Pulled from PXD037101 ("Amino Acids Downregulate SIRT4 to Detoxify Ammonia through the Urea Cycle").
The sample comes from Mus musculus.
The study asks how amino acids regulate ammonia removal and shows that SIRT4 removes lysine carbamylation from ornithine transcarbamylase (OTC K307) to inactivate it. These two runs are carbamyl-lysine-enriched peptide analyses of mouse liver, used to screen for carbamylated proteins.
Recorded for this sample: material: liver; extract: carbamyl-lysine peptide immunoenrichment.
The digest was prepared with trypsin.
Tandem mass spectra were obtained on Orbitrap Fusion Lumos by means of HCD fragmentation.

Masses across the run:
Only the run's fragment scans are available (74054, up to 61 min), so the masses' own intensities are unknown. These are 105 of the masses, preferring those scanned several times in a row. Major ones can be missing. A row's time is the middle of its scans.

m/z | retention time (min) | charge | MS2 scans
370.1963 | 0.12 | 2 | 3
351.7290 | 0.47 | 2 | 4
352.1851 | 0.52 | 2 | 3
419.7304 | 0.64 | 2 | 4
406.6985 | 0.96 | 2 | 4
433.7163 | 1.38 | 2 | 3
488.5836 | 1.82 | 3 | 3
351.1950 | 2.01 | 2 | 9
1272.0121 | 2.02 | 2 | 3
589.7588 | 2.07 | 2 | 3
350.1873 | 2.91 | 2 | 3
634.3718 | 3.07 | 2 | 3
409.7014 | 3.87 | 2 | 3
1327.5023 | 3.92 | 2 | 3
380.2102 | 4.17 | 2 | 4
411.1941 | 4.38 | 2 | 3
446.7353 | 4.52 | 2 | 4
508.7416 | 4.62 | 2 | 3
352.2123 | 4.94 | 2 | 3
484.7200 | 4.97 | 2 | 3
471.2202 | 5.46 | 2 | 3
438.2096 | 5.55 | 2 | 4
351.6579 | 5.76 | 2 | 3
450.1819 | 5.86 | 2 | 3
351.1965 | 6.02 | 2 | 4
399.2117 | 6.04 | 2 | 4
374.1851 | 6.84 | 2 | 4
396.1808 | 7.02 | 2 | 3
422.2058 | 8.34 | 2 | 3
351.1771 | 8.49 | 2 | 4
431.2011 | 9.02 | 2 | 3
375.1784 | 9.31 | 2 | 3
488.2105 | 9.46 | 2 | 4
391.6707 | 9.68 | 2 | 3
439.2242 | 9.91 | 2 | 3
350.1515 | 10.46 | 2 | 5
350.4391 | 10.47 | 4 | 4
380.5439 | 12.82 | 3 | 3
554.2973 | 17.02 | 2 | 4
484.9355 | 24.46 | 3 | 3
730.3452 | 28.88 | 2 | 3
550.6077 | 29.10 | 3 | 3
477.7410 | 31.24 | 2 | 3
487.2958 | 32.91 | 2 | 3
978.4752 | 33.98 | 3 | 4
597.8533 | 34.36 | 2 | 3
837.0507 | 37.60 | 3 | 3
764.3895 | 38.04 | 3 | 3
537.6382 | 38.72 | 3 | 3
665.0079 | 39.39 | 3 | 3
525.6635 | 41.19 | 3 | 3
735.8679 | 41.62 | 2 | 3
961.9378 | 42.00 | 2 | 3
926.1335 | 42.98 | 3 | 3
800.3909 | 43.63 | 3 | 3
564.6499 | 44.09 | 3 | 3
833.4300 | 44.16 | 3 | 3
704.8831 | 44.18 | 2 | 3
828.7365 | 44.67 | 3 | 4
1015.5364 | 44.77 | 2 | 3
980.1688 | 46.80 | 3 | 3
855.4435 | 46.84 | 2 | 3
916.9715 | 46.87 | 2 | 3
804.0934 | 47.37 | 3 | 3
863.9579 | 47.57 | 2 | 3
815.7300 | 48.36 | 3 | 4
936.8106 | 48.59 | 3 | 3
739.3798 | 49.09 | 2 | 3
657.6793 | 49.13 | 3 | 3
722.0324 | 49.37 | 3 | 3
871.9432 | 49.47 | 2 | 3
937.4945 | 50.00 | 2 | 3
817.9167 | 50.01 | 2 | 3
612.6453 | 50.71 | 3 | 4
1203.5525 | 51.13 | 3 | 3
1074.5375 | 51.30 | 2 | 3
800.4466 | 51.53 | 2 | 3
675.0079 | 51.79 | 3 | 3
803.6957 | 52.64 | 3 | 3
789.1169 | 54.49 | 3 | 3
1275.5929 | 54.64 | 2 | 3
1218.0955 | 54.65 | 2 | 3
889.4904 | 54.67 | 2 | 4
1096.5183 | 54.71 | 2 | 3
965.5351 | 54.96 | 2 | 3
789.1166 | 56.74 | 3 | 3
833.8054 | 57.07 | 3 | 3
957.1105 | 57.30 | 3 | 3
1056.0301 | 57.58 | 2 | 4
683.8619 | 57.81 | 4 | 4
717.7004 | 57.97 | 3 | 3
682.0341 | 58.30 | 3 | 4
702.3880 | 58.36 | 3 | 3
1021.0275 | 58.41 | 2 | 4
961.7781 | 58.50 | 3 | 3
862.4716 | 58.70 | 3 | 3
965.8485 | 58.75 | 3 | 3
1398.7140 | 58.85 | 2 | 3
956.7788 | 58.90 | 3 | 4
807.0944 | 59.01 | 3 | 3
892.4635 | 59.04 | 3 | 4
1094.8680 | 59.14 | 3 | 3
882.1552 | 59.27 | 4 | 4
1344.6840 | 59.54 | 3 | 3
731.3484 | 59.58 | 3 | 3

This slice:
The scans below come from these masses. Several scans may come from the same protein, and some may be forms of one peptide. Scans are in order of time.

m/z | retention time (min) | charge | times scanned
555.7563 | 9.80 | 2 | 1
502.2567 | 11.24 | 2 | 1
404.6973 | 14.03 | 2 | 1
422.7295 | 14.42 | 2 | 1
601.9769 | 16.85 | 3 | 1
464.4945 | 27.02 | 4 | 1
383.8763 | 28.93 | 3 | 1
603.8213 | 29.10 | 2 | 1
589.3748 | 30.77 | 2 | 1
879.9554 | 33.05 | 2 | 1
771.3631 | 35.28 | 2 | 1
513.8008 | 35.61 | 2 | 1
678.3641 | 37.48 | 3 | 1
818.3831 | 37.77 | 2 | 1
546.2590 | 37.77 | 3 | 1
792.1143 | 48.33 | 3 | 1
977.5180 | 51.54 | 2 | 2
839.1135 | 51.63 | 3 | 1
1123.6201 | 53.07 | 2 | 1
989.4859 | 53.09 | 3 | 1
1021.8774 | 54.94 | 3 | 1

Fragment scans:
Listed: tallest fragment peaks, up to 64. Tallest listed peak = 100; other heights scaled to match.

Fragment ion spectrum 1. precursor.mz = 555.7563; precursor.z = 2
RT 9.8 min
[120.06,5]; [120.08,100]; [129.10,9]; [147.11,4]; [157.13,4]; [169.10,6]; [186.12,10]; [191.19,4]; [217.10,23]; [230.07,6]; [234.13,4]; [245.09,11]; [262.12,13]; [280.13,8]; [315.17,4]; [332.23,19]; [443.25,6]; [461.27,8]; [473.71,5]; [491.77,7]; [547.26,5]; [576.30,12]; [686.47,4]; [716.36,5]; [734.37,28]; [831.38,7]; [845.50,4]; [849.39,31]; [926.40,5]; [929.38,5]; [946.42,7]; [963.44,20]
Explained peaks:
147.11,y1+ +K
332.23,y2+ +K[+57.0215]
461.27,y3+ +E
576.30,y4+ +D
734.37,y6+ +GT
849.39,y7+ +D
963.44,y8+ +N
262.12,b2+ +FN
129.10,y1-H2O+
716.36,y6-H2O+
831.38,y7-H2O+
946.42,y8-NH3+
245.09,b2-NH3+
473.71,b8-H2O++
234.13,a2+
315.17,EK[+57.0215] internal
120.08,imm. F
Ranked matches:
- FNDGTDEK[+57.0215]K [medium]

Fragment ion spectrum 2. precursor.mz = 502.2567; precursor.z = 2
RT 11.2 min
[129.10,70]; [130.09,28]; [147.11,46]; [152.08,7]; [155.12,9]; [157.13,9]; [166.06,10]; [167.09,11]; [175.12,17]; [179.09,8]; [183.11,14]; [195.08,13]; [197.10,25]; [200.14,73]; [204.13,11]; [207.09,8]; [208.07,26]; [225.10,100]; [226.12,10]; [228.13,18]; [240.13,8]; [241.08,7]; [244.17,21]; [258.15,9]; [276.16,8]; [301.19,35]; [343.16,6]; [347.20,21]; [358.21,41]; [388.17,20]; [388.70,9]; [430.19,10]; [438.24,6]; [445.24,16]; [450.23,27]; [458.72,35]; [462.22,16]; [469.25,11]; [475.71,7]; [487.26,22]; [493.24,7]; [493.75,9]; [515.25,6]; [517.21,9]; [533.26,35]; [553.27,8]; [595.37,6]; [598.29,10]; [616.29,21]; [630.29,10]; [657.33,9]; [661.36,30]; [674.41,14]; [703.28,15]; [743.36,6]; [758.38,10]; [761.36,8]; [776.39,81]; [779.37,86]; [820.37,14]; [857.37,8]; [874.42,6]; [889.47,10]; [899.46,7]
Explained peaks:
147.11,y1+ +K
276.16,y2+ +E
347.20,y3+ +A
462.22,y4+ +D
533.26,y5+ +A
661.36,y6+ +K
776.39,y7+ +D
388.70,y7++
889.47,y8+ +L
445.24,y8++
228.13,b2+ +NL
343.16,b3+ +D
657.33,b6+ +KAD
129.10,y1-H2O+
130.09,y1-NH3+
258.15,y2-H2O+
515.25,y5-H2O+
758.38,y7-H2O+
200.14,a2+
493.75,parent-NH3++
430.19,DKAD internal
Ranked matches:
- NLDKADAEK [high]
Further peaks fit a co-eluting peptide: SHYEEGPGK (2+), giving y2+ 204.13, b2+ 225.10, y3+ 301.19, y4+ 358.21, b3+ 388.17, y5+ 487.26, b4+ 517.21, b6+ 703.28, y7+ 779.37

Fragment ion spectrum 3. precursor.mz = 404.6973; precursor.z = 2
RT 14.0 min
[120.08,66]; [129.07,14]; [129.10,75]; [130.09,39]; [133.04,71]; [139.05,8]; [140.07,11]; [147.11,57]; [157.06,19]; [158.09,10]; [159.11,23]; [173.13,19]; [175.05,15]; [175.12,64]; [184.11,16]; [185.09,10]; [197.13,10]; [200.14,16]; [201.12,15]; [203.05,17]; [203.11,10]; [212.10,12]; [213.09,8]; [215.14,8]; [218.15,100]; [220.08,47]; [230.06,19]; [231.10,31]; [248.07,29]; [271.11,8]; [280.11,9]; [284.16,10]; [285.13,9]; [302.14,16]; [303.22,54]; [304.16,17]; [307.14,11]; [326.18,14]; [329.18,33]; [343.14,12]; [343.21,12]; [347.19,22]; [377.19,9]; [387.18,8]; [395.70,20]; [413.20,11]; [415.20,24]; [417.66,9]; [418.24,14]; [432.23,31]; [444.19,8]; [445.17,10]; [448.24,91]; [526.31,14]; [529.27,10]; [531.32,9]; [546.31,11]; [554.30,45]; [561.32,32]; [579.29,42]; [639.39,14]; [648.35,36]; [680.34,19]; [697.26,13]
Explained peaks:
147.11,y1+ +K
218.15,y2+ +A
347.19,y3+ +E
448.24,y4+ +T
561.32,y5+ +I
648.35,y6+ +S
248.07,b2+ +C[+57.0215]S
129.10,y1-H2O+
130.09,y1-NH3+
200.14,y2-H2O+
201.12,y2-NH3+
329.18,y3-H2O+
230.06,b2-H2O+
343.14,b3-H2O+
444.19,b4-H2O+
133.04,a1+
220.08,a2+
395.70,parent-H2O++
197.13,IT-H2O internal
213.09,TE-H2O internal
215.14,IT internal
231.10,TE internal
Ranked matches:
- C[+57.0215]SITEAK [high]

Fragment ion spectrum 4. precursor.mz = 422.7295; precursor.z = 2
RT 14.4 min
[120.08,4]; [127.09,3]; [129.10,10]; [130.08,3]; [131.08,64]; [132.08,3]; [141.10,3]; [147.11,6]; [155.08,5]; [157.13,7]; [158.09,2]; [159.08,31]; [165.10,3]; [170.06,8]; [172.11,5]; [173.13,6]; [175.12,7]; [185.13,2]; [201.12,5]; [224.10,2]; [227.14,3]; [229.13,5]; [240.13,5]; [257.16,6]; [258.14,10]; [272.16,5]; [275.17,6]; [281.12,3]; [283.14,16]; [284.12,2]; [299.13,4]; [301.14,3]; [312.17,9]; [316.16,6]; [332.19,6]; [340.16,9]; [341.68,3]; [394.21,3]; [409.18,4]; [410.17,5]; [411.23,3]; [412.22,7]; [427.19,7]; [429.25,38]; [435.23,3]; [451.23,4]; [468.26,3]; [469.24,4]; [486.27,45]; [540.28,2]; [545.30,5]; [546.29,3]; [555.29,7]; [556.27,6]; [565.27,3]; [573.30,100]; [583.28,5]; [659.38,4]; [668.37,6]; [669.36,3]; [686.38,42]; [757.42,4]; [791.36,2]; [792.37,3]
Explained peaks:
147.11,y1+ +K
275.17,y2+ +Q
332.19,y3+ +G
429.25,y4+ +P
486.27,y5+ +G
573.30,y6+ +S
686.38,y7+ +L
757.42,y8+ +A
159.08,b2+ +SA
272.16,b3+ +L
129.10,y1-H2O+
130.08,y1-NH3+
257.16,y2-H2O+
258.14,y2-NH3+
411.23,y4-H2O+
412.22,y4-NH3+
469.24,y5-NH3+
555.29,y6-H2O+
556.27,y6-NH3+
668.37,y7-H2O+
669.36,y7-NH3+
131.08,a2+
127.09,GP-CO internal
155.08,GP internal
157.13,AL-CO internal
173.13,LS-CO internal
185.13,AL internal
201.12,LS internal
283.14,PGQ internal
299.13,SGPG internal
340.16,GPGQ internal
Ranked matches:
- SALSGPGQK [high]

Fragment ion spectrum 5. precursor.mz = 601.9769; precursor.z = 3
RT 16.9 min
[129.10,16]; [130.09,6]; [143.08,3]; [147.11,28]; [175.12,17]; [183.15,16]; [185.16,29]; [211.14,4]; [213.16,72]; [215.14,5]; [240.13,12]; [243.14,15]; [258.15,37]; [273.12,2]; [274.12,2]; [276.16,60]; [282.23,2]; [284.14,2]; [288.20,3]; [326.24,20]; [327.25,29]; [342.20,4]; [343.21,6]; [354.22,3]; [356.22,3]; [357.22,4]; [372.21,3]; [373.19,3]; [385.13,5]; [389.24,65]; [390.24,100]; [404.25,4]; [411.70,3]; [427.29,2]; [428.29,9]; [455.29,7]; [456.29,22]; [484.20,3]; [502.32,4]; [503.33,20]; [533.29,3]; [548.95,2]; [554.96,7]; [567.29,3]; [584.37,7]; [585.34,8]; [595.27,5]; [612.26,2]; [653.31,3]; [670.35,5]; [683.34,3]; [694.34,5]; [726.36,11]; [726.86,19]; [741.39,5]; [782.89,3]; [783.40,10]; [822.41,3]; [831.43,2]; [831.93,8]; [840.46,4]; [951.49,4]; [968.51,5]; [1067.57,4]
Explained peaks:
147.11,y1+ +K
276.16,y2+ +E
404.25,y3+ +K
533.29,y4+ +E
670.35,y5+ +H
741.39,y6+ +A
840.46,y7+ +V
968.51,y8+ +Q
1067.57,y9+ +V
726.36,y12++ +SC[+57.0215]H
782.89,y13++ +I
831.43,y14++ +P
143.08,b2+ +AA
240.13,b3+ +P
129.10,y1-H2O+
130.09,y1-NH3+
258.15,y2-H2O+
951.49,y8-NH3+
822.41,y14-H2O++
385.13,SC[+57.0215]H internal
484.20,SC[+57.0215]HV internal
595.27,PISC[+57.0215]H internal
Ranked matches:
- AAPISC[+57.0215]HVQVAHEKEK [high]

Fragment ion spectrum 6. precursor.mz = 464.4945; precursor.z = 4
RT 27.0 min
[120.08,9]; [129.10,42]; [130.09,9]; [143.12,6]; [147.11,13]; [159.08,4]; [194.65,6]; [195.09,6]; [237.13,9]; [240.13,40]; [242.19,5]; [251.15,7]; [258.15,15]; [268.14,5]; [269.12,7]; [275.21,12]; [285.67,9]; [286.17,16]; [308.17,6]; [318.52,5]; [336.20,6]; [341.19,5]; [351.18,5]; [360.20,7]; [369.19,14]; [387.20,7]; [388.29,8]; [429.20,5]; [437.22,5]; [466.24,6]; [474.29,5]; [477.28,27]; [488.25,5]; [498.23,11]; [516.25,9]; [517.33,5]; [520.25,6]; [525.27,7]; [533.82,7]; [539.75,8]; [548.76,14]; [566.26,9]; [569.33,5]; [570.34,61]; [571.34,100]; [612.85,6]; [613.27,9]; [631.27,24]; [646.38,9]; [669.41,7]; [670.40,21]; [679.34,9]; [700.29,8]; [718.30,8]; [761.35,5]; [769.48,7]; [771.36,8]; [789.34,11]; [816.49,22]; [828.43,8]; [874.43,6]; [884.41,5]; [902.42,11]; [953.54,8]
Explained peaks:
147.11,y1+ +K
275.21,y2+ +K
388.29,y3+ +L
194.65,y3++
517.33,y4+ +E
646.38,y5+ +E
816.49,y7+ +GI
953.54,y8+ +H
477.28,y8++
318.52,y8+++
533.82,y9++ +L
612.85,y11++ +SA
387.20,b3+ +ERT
631.27,b5+ +ED
718.30,b6+ +S
789.34,b7+ +A
902.42,b8+ +L
520.25,b9++ +H
548.76,b10++ +G
129.10,y1-H2O+
130.09,y1-NH3+
268.14,b2-H2O+
269.12,b2-NH3+
369.19,b3-H2O+
498.23,b4-H2O+
700.29,b6-H2O+
884.41,b8-H2O+
539.75,b10-H2O++
761.35,a7+
874.43,a8+
308.17,LHG internal
429.20,GIEE internal
437.22,HGIE internal
Ranked matches:
- ERTEDSALHGIEELKK [high]
Further peaks fit a co-eluting peptide: ASVVPLGAGR (2+), giving b2+ 159.08, b3+ 258.15, y4+ 360.20, y6+ 570.34, y7+ 669.41

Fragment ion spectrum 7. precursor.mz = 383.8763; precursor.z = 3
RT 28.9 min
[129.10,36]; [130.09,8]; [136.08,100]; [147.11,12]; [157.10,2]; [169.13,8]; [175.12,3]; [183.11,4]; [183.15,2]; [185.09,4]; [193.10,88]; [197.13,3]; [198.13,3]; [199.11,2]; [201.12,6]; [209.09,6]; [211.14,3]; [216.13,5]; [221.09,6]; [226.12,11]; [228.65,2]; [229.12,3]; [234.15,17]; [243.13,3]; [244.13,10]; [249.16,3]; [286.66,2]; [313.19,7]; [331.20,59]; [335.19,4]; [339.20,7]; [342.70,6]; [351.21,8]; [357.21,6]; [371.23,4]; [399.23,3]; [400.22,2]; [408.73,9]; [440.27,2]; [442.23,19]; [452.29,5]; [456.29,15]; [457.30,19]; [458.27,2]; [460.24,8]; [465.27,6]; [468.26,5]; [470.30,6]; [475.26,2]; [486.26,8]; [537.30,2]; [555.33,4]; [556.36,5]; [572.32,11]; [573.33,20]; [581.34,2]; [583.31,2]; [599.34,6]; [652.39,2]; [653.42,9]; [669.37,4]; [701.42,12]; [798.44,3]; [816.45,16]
Explained peaks:
147.11,y1+ +K
234.15,y2+ +S
331.20,y3+ +P
460.24,y4+ +E
573.33,y5+ +L
701.42,y6+ +K
351.21,y6++
816.45,y7+ +D
408.73,y7++
465.27,y8++ +L
221.09,b2+ +GY
129.10,y1-H2O+
130.09,y1-NH3+
216.13,y2-H2O+
313.19,y3-H2O+
157.10,y3-H2O++
442.23,y4-H2O+
342.70,y6-NH3++
798.44,y7-H2O+
400.22,y7-NH3++
193.10,a2+
185.09,PS internal
201.12,LD-CO internal
229.12,LD internal
243.13,LE internal
244.13,DK internal
357.21,LDK internal
371.23,KLE internal
470.30,LDKL internal
486.26,DKLE internal
136.08,imm. Y
Ranked matches:
- GYLDKLEPSK [high]

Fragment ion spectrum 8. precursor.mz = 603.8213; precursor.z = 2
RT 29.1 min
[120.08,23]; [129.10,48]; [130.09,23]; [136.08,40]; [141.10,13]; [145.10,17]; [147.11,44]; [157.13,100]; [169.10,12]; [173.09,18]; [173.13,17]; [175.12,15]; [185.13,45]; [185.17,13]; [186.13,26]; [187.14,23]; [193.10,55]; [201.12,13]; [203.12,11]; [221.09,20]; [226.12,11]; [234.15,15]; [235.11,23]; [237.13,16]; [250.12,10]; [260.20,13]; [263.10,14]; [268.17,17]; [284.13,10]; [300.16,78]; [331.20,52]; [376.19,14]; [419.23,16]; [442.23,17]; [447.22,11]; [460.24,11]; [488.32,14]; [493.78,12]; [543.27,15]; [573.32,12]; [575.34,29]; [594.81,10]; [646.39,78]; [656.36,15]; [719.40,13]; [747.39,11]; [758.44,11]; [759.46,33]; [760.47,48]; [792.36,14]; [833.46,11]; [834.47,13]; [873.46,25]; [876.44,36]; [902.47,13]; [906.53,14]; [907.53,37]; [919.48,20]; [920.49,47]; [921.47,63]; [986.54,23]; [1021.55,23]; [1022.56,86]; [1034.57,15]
Against scan 7, the neutral mass is about 57.02 Da heavier. Shared peaks include that scan's b2+, y1+, y2+, y3+, y4+ and y5+. Moved by the same mass, divided by the ion's charge: that scan's y6+ to 758.44, y7+ to 873.46, y8++ to 493.78.
Explained peaks:
147.11,y1+ +K
234.15,y2+ +S
331.20,y3+ +P
460.24,y4+ +E
573.32,y5+ +L
758.44,y6+ +K[+57.0215]
873.46,y7+ +D
986.54,y8+ +L
493.78,y8++
221.09,b2+ +GY
747.39,b6+
876.44,b7+ +E
129.10,y1-H2O+
130.09,y1-NH3+
442.23,y4-H2O+
193.10,a2+
594.81,parent-H2O++
543.27,DK[+57.0215]LE internal
136.08,imm. Y
Ranked matches:
- GYLDK[+57.0215]LEPSK [medium]

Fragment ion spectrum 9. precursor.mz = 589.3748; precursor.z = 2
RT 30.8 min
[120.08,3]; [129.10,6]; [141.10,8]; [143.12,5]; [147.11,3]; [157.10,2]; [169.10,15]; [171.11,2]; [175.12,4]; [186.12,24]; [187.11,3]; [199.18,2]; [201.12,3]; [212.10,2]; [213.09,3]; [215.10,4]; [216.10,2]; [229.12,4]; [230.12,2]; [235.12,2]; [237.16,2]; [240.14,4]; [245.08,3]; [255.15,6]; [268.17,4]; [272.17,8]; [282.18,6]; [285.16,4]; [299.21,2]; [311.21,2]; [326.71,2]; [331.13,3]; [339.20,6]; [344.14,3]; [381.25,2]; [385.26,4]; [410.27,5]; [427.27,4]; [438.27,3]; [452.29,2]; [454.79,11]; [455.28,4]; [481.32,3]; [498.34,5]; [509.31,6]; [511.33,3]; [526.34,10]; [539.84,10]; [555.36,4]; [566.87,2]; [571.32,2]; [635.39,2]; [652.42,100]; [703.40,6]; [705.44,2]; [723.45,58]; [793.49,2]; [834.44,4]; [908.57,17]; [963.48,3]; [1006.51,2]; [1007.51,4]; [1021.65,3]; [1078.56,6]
Explained peaks:
175.12,y1+ +R
272.17,y2+ +P
385.26,y3+ +I
498.34,y4+ +I
555.36,y5+ +G
652.42,y6+ +P
326.71,y6++
723.45,y7+ +A
908.57,y8+ +K[+57.0215]
454.79,y8++
1021.65,y9+ +L
511.33,y9++
539.84,y10++ +G
157.10,b2+ +VG
526.34,b5+ +LK[+57.0215]A
793.49,b8+ +PGI
255.15,y2-NH3+
481.32,y4-NH3+
635.39,y6-NH3+
509.31,b5-NH3+
129.10,a2+
141.10,AP-CO internal
143.12,GL-CO internal
169.10,AP internal
171.11,GL internal
268.17,PGI internal
299.21,LK[+57.0215] internal
339.20,APGI internal
381.25,PGII internal
427.27,GLK[+57.0215]A internal
Ranked matches:
- VGLK[+57.0215]APGIIPR [fairly high]

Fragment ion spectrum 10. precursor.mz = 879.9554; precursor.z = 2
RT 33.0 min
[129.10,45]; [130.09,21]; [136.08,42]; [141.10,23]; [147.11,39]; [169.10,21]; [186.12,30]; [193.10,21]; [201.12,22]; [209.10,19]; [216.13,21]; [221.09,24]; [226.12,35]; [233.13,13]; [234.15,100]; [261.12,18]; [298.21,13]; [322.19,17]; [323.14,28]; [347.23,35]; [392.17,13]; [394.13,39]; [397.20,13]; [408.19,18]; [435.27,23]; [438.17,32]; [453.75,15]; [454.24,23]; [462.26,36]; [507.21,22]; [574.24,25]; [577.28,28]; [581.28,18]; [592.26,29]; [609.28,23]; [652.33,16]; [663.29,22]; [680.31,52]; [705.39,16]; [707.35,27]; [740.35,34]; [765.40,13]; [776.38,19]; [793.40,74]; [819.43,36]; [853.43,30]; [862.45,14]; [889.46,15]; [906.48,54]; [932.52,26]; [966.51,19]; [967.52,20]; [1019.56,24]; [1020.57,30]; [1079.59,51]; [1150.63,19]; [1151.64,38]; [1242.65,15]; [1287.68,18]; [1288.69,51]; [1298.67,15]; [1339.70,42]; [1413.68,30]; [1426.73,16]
Explained peaks:
147.11,y1+ +K
234.15,y2+ +S
347.23,y3+ +L
462.26,y4+ +D
577.28,y5+ +D
740.35,y6+ +Y
853.43,y7+ +I
966.51,y8+ +I
1079.59,y9+ +L
1150.63,y10+ +A
1287.68,y11+ +H
609.28,b5+
680.31,b6+ +A
793.40,b7+ +L
397.20,b7++
906.48,b8+ +I
453.75,b8++
1019.56,b9+ +I
129.10,y1-H2O+
130.09,y1-NH3+
216.13,y2-H2O+
663.29,b6-NH3+
776.38,b7-NH3+
889.46,b8-NH3+
581.28,a5+
765.40,a7+
201.12,LS internal
298.21,ALI internal
322.19,HAL internal
394.13,YDD internal
435.27,HALI internal
507.21,IYDD internal
136.08,imm. Y
967.52,y8+ 13C
1020.57,b9+ 13C
Ranked matches:
- DNGK[+57.0215]HALIIYDDLSK [medium]
- [+57.0215]-DNGKHALIIYDDLSK [very low]
The peaks do not settle the modification site.

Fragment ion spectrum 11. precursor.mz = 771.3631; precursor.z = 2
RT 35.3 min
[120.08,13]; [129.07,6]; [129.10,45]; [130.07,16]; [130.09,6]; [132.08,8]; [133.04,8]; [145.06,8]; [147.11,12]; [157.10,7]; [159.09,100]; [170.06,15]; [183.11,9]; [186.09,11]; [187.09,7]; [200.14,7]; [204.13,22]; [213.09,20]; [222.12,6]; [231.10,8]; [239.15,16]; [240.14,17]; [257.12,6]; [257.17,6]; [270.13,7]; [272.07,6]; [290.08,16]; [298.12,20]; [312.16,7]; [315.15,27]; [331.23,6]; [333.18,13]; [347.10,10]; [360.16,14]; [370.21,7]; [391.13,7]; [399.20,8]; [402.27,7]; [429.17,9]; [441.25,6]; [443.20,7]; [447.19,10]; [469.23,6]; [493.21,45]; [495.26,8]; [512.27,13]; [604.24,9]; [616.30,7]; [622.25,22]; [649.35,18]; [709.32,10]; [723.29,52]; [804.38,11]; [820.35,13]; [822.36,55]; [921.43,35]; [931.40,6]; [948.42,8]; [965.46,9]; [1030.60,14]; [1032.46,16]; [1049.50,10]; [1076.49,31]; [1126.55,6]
Explained peaks:
147.11,y1+ +K
649.35,y5+
1126.55,y9+
157.10,b2+ +VG
130.09,y1-NH3+
129.10,a2+
120.08,imm. F
Ranked matches:
- VGSGDTNN[+0.9840]FPYLEK [very low]
- VGSGDTN[+0.9840]NFPYLEK [very low]
The peaks do not settle the modification site.

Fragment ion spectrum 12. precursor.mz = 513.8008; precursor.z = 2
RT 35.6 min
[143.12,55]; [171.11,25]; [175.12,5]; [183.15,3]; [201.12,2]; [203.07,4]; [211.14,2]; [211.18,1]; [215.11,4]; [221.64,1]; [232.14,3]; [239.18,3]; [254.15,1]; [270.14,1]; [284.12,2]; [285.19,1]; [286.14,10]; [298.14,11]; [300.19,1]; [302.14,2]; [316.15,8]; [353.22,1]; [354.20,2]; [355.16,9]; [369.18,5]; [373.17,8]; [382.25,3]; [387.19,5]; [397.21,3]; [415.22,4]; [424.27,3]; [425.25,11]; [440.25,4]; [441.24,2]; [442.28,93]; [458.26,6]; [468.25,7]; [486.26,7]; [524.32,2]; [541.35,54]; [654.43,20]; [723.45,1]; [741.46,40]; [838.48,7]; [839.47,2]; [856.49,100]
Explained peaks:
175.12,y1+ +R
232.14,y2+ +G
442.28,y4+ +PI
541.35,y5+ +V
654.43,y6+ +L
741.46,y7+ +S
856.49,y8+ +D
171.11,b2+ +AV
286.14,b3+ +D
373.17,b4+ +S
486.26,b5+ +L
424.27,y4-H2O+
425.25,y4-NH3+
524.32,y5-NH3+
723.45,y7-H2O+
838.48,y8-H2O+
839.47,y8-NH3+
355.16,b4-H2O+
468.25,b5-H2O+
143.12,a2+
458.26,a5+
183.15,PI-CO internal
201.12,SL internal
203.07,DS internal
211.14,PI internal
284.12,VDS-H2O internal
298.14,DSL-H2O internal
300.19,SLV internal
302.14,VDS internal
316.15,DSL internal
415.22,VDSL internal
Ranked matches:
- AVDSLVPIGR [high]

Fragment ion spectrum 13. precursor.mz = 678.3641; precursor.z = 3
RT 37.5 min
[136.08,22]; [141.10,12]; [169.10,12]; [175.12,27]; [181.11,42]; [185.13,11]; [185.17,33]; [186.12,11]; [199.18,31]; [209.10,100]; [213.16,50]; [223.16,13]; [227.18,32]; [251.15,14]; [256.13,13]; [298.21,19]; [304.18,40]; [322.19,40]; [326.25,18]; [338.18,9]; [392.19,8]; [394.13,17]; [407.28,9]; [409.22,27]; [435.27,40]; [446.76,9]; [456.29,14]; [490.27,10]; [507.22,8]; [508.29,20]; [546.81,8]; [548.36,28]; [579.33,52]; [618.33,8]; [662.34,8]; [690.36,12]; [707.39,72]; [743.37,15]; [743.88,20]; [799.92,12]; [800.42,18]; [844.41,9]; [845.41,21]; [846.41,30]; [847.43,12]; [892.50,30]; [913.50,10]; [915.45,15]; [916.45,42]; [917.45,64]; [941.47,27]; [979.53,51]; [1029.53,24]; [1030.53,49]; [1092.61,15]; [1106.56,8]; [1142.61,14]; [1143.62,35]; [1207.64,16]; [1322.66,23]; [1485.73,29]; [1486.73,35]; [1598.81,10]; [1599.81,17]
Explained peaks:
175.12,y1+ +R
338.18,y2+ +Y
409.22,y3+ +A
508.29,y4+ +V
579.33,y5+ +A
707.39,y6+ +Q
892.50,y7+ +K[+57.0215]
446.76,y7++
979.53,y8+ +S
490.27,y8++
1092.61,y9+ +L
546.81,y9++
1207.64,y10+ +D
1322.66,y11+ +D
1485.73,y12+ +Y
743.37,y12++
1598.81,y13+ +I
799.92,y13++
209.10,b2+ +HA
322.19,b3+ +L
435.27,b4+ +I
548.36,b5+ +I
941.47,b8+ +YDD
392.19,y3-NH3+
690.36,y6-NH3+
304.18,b3-H2O+
181.11,a2+
407.28,a4+
185.13,AL internal
199.18,LI-CO internal
227.18,LI internal
298.21,ALI internal
394.13,YDD internal
136.08,imm. Y
743.88,y12++ 13C
800.42,y13++ 13C
1486.73,y12+ 13C
1599.81,y13+ 13C
Ranked matches:
- HALIIYDDLSK[+57.0215]QAVAYR [fairly high]

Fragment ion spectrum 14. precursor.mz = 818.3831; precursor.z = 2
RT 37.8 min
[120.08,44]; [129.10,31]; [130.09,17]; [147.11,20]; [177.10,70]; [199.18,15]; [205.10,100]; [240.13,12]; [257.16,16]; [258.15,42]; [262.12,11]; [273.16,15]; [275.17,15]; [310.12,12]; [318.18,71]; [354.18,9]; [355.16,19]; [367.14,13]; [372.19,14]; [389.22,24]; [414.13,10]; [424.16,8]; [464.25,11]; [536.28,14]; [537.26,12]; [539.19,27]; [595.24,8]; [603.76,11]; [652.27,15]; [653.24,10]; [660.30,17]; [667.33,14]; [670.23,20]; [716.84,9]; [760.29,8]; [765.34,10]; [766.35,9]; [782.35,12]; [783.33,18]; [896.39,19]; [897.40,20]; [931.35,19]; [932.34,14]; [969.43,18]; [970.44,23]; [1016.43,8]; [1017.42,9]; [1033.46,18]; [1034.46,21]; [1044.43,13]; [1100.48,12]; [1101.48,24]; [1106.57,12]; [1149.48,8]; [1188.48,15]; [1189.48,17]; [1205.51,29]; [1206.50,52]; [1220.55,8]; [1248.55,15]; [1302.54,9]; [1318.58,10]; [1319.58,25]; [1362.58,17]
Explained peaks:
147.11,y1+ +K
275.17,y2+ +Q
389.22,y3+ +N
536.28,y4+ +F
667.33,y5+ +M
782.35,y6+ +D
896.39,y7+ +N
1033.46,y8+ +H
1205.51,y10+ +GD
1318.58,y11+ +I
205.10,b2+ +GF
318.18,b3+ +L
969.43,b9+
1100.48,b10+ +M
129.10,y1-H2O+
130.09,y1-NH3+
257.16,y2-H2O+
258.15,y2-NH3+
372.19,y3-NH3+
765.34,y6-NH3+
1016.43,y8-NH3+
1188.48,y10-NH3+
177.10,a2+
262.12,FN internal
367.14,DHN internal
120.08,imm. F
897.40,y7+ 13C
1034.46,y8+ 13C
1189.48,y10-NH3+ 13C
Ranked matches:
- GFLIGDHNDMFNQK [high]

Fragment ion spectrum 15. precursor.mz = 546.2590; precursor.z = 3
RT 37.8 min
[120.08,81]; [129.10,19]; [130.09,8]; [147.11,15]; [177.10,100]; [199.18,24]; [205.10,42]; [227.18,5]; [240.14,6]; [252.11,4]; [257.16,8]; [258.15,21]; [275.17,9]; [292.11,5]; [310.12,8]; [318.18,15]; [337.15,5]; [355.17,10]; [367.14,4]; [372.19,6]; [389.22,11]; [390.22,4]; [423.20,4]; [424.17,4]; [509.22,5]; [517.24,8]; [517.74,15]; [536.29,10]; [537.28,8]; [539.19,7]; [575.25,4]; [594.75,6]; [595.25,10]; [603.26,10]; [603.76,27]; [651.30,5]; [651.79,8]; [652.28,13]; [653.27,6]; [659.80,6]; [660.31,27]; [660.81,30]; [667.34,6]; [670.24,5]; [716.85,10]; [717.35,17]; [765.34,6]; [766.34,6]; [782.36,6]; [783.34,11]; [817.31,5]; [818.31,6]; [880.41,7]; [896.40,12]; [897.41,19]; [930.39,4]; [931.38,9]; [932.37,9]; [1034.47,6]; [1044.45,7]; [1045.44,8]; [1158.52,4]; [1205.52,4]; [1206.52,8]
Explained peaks:
147.11,y1+ +K
275.17,y2+ +Q
389.22,y3+ +N
536.29,y4+ +F
667.34,y5+ +M
782.36,y6+ +D
896.40,y7+ +N
517.24,y8++ +H
1205.52,y10+ +GD
603.26,y10++
659.80,y11++ +I
205.10,b2+ +GF
318.18,b3+ +L
129.10,y1-H2O+
130.09,y1-NH3+
257.16,y2-H2O+
258.15,y2-NH3+
372.19,y3-NH3+
765.34,y6-NH3+
594.75,y10-NH3++
177.10,a2+
199.18,LI-CO internal
227.18,LI internal
252.11,HN internal
310.12,GDH internal
367.14,DHN internal
423.20,IGDH internal
120.08,imm. F
517.74,y8++ 13C
595.25,y10-NH3++ 13C
603.76,y10++ 13C
660.31,y11++ 13C
660.81,y11++ 13C2
766.34,y6-NH3+ 13C
897.41,y7+ 13C
1206.52,y10+ 13C
Ranked matches:
- GFLIGDHNDMFNQK via the M+1 peak [high]

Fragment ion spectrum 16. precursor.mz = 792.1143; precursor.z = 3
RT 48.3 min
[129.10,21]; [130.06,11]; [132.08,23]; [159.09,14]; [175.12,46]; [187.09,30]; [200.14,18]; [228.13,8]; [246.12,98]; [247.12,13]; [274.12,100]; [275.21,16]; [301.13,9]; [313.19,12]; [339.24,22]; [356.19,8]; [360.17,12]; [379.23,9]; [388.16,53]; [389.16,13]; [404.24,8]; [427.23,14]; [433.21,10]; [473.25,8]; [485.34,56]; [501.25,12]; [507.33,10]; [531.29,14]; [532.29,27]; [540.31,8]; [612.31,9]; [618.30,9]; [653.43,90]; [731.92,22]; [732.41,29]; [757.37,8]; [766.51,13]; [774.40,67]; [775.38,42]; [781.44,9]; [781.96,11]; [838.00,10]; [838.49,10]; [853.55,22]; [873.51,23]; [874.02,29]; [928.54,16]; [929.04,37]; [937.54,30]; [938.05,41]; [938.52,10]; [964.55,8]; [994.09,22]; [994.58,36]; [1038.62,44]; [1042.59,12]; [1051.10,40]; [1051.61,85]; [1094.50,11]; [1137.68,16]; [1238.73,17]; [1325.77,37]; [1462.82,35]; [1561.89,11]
Explained peaks:
275.21,y2+ +KK
485.34,y4+ +PL
653.43,y6+ +PA
766.51,y7+ +L
853.55,y8+ +S
1038.62,y10+ +GQ
1238.73,y12+ +TV
1325.77,y13+ +S
1462.82,y14+ +H
731.92,y14++
1561.89,y15+ +V
781.44,y15++
838.00,y16++ +L
873.51,y17++ +A
937.54,y18++ +Q
994.09,y19++ +I
1051.10,y20++ +N
274.12,b2+ +SW
388.16,b3+ +N
501.25,b4+ +I
129.10,y1-H2O+
928.54,y18-H2O++
929.04,y18-NH3++
1042.59,y20-NH3++
246.12,a2+
360.17,a3+
473.25,a4+
200.14,NI-CO internal
228.13,NI internal
301.13,WN internal
313.19,IQA internal
339.24,PLK internal
356.19,NIQ internal
379.23,LPAP internal
427.23,NIQA internal
507.33,PAPLK internal
159.09,imm. W
874.02,y17++ 13C
938.05,y18++ 13C
994.58,y19++ 13C
1051.61,y20++ 13C
Ranked matches:
- SWNIQALVHSTVGQSLPAPLKK [high]

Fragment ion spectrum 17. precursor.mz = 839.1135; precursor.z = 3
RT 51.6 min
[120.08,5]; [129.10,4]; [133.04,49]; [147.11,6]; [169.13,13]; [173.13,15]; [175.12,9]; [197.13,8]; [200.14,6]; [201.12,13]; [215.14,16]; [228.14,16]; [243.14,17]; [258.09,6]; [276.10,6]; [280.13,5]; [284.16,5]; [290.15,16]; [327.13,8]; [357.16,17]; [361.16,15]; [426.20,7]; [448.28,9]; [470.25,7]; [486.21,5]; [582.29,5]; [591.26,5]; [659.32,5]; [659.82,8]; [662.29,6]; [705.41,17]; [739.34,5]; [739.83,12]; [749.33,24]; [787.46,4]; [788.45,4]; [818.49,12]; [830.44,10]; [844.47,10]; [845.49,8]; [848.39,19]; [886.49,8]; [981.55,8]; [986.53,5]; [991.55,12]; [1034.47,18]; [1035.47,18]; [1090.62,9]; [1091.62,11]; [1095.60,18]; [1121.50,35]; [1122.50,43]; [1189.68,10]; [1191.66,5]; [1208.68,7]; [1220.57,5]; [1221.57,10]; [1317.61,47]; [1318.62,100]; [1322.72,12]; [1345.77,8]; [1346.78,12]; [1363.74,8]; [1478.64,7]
Explained peaks:
147.11,y1+ +K
787.46,y6+
844.47,y7+ +G
991.55,y8+ +F
1090.62,y9+ +V
1189.68,y10+ +V
1345.77,y12+ +GV
276.10,b3+ +GMS
129.10,y1-H2O+
258.09,b3-H2O+
120.08,imm. F
1091.62,y9+ 13C
1346.78,y12+ 13C
Ranked matches:
- GMSLNLEPDNVGVVVFGNDK[+57.0215]LIK [very low]

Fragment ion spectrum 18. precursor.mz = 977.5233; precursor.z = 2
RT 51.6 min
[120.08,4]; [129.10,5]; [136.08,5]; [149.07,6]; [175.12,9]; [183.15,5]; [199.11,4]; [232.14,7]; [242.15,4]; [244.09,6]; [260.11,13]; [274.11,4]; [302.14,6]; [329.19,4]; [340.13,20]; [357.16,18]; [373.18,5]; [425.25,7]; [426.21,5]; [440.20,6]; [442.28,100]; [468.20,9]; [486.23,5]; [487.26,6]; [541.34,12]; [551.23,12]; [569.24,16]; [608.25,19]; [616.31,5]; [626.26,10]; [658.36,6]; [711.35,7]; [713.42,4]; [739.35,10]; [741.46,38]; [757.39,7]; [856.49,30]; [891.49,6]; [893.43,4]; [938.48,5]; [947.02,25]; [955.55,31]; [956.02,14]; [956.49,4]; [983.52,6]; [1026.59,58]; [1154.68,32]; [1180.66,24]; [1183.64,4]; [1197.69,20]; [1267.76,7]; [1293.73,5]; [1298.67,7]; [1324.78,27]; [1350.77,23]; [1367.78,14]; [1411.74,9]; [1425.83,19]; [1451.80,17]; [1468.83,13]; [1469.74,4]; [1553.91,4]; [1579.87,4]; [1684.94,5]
Explained peaks: none made
Ranked matches: unknown

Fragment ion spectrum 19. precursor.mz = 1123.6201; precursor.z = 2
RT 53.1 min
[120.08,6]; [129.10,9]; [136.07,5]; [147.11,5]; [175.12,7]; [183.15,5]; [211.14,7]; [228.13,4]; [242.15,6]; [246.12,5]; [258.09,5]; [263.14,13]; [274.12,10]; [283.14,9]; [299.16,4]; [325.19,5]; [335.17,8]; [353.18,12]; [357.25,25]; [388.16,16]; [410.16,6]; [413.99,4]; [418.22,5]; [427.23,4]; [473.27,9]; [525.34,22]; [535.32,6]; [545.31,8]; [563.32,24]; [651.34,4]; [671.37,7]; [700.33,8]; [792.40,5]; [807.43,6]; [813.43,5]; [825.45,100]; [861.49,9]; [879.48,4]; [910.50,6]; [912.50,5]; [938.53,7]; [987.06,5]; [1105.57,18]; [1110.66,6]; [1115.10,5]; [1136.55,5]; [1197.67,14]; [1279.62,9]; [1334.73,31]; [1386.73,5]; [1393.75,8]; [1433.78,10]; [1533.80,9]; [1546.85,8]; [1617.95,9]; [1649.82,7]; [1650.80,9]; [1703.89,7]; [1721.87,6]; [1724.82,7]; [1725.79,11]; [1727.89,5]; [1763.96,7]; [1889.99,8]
Compared with scan 16, the neutral mass is about 128.10 Da lighter. Recurring here: scan 16's b2+ and b3+. Shifted by that mass: that scan's y2+ to 147.11 (y1+ here), y4+ to 357.25 (y3+ here), y6+ to 525.34 (y5+ here), y12+ to 1110.66 (y11+ here), y13+ to 1197.67 (y12+ here).
Explained peaks:
147.11,y1+ +K
357.25,y3+ +PL
525.34,y5+ +PA
1110.66,y11+
1197.67,y12+ +S
1334.73,y13+ +H
1617.95,y16+ +ALV
987.06,y19++ +NIQ
274.12,b2+ +SW
388.16,b3+ +N
700.33,b6+ +IQA
813.43,b7+ +L
912.50,b8+ +V
1721.87,b16+
1889.99,b18+ +PA
129.10,y1-H2O+
1703.89,b16-H2O+
246.12,a2+
1115.10,parent-NH3++
Ranked matches:
- SWNIQALVHSTVGQSLPAPLK [high]

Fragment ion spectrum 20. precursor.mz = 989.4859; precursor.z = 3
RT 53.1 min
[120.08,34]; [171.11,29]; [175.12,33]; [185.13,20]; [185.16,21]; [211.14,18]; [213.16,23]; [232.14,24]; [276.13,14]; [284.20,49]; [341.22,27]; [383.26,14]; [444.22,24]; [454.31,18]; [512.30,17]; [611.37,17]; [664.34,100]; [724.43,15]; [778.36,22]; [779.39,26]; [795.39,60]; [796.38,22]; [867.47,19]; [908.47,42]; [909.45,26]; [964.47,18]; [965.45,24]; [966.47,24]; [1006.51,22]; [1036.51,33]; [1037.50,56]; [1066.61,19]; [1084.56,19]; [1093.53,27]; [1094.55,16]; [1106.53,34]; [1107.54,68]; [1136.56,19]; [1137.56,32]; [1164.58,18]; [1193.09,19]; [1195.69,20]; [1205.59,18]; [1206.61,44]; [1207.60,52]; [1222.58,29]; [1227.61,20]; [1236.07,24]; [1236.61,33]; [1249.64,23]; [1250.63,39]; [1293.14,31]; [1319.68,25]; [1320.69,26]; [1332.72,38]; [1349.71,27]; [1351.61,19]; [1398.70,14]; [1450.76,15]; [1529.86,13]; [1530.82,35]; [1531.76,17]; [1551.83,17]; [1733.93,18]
Explained peaks:
175.12,y1+ +R
664.34,y5+
795.39,y6+ +M
908.47,y7+ +I
1036.51,y8+ +Q
1093.53,y9+ +G
1222.58,y10+ +E
1351.61,y11+ +E
213.16,b2+ +IV
341.22,b3+ +Q
454.31,b4+ +L
1227.61,b11+
778.36,y6-NH3+
185.16,a2+
284.20,LLG internal
120.08,imm. F
Ranked matches:
- IVQLLGQC[+57.0215]DAEIFQEEGQIMPTYQR [high]

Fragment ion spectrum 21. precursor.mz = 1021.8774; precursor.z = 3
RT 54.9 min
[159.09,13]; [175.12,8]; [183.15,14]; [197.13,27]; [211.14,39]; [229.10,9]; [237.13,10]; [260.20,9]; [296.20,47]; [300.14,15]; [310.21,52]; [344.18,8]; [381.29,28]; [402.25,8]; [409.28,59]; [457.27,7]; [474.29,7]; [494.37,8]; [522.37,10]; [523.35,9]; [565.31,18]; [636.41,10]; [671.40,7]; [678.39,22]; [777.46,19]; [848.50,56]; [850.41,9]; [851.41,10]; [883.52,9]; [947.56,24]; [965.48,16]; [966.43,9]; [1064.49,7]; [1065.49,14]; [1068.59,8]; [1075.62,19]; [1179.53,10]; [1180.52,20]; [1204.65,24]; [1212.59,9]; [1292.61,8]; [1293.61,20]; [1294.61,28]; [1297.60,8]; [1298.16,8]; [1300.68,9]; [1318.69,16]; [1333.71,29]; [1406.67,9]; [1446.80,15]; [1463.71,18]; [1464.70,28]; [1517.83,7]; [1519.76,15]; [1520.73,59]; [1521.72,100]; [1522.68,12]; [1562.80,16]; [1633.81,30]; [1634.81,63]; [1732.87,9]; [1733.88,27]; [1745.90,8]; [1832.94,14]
Explained peaks:
175.12,y1+ +R
402.25,y4+ +AGV
565.31,y5+ +Y
678.39,y6+ +I
777.46,y7+ +V
848.50,y8+ +A
947.56,y9+ +V
474.29,y9++
1075.62,y10+ +Q
1204.65,y11+ +E
1333.71,y12+ +E
1446.80,y13+ +I
1517.83,y14+ +A
1745.90,y16+ +PM
1832.94,y17+ +S
344.18,b3+ +LTE
457.27,b4+ +L
883.52,b7+ +LK[+57.0215]Q
1068.59,b9+ +GQ
1318.69,b11+ +YS
197.13,b2-H2O+
1300.68,b11-H2O+
Ranked matches:
- LTELLK[+57.0215]QGQYSPMAIEEQVAVIYAGVR [medium]

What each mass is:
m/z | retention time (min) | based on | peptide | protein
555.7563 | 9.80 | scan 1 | FNDGTDEK[+57.0215]K (uncertain) | Atp5f1a, if the peptide is right
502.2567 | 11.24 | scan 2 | NLDKADAEK | Gckr
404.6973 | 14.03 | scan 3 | C[+57.0215]SITEAK | Gckr
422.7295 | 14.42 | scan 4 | SALSGPGQK | Gckr
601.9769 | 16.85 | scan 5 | AAPISC[+57.0215]HVQVAHEKEK | Gckr
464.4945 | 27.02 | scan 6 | ERTEDSALHGIEELKK | Gckr
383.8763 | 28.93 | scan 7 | GYLDKLEPSK | Atp5f1a
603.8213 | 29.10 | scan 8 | GYLDK[+57.0215]LEPSK (uncertain) | Atp5f1a, if the peptide is right
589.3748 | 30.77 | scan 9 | VGLK[+57.0215]APGIIPR | Atp5f1a
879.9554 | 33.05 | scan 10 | DNGK[+57.0215]HALIIYDDLSK (uncertain) | Atp5f1a, if the peptide is right
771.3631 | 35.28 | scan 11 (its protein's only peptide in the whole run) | VGSGDTNN[+0.9840]FPYLEK (only a guess) | Nans, if the peptide is right (rests on one peptide)
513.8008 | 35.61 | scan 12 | AVDSLVPIGR | Atp5f1a
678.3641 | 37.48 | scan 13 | HALIIYDDLSK[+57.0215]QAVAYR | Atp5f1a
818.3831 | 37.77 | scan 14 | GFLIGDHNDMFNQK | Gckr
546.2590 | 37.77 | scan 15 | GFLIGDHNDMFNQK via the M+1 peak | Gckr
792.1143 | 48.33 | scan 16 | SWNIQALVHSTVGQSLPAPLKK | Gckr
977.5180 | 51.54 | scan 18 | not assigned | -
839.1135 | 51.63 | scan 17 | GMSLNLEPDNVGVVVFGNDK[+57.0215]LIK (only a guess) | Atp5f1a, if the peptide is right
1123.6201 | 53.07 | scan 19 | SWNIQALVHSTVGQSLPAPLK | Gckr
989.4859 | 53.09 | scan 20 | IVQLLGQC[+57.0215]DAEIFQEEGQIMPTYQR | Gckr
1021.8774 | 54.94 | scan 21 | LTELLK[+57.0215]QGQYSPMAIEEQVAVIYAGVR (uncertain) | Atp5f1a, if the peptide is right

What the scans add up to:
- Scans 2, 3, 4, 5, 6, 14, 15, 16, 19 and 20: 9 peptides of Glucokinase regulatory protein (Gckr, Q91X44). These scans cover residues 40-73, 150-165, 362-375, 430-451, 554-569, 582-588 and 603-611 of its 623 residues.
- Scans 7, 9, 12 and 13: 4 peptides of ATP synthase F(1) complex subunit alpha, mitochondrial (Atp5f1a, Q03265). These scans cover residues 172-182, 195-204, 306-322 and 494-503 of its 553 residues. Scans 1, 8, 10, 17 and 21 may belong here too.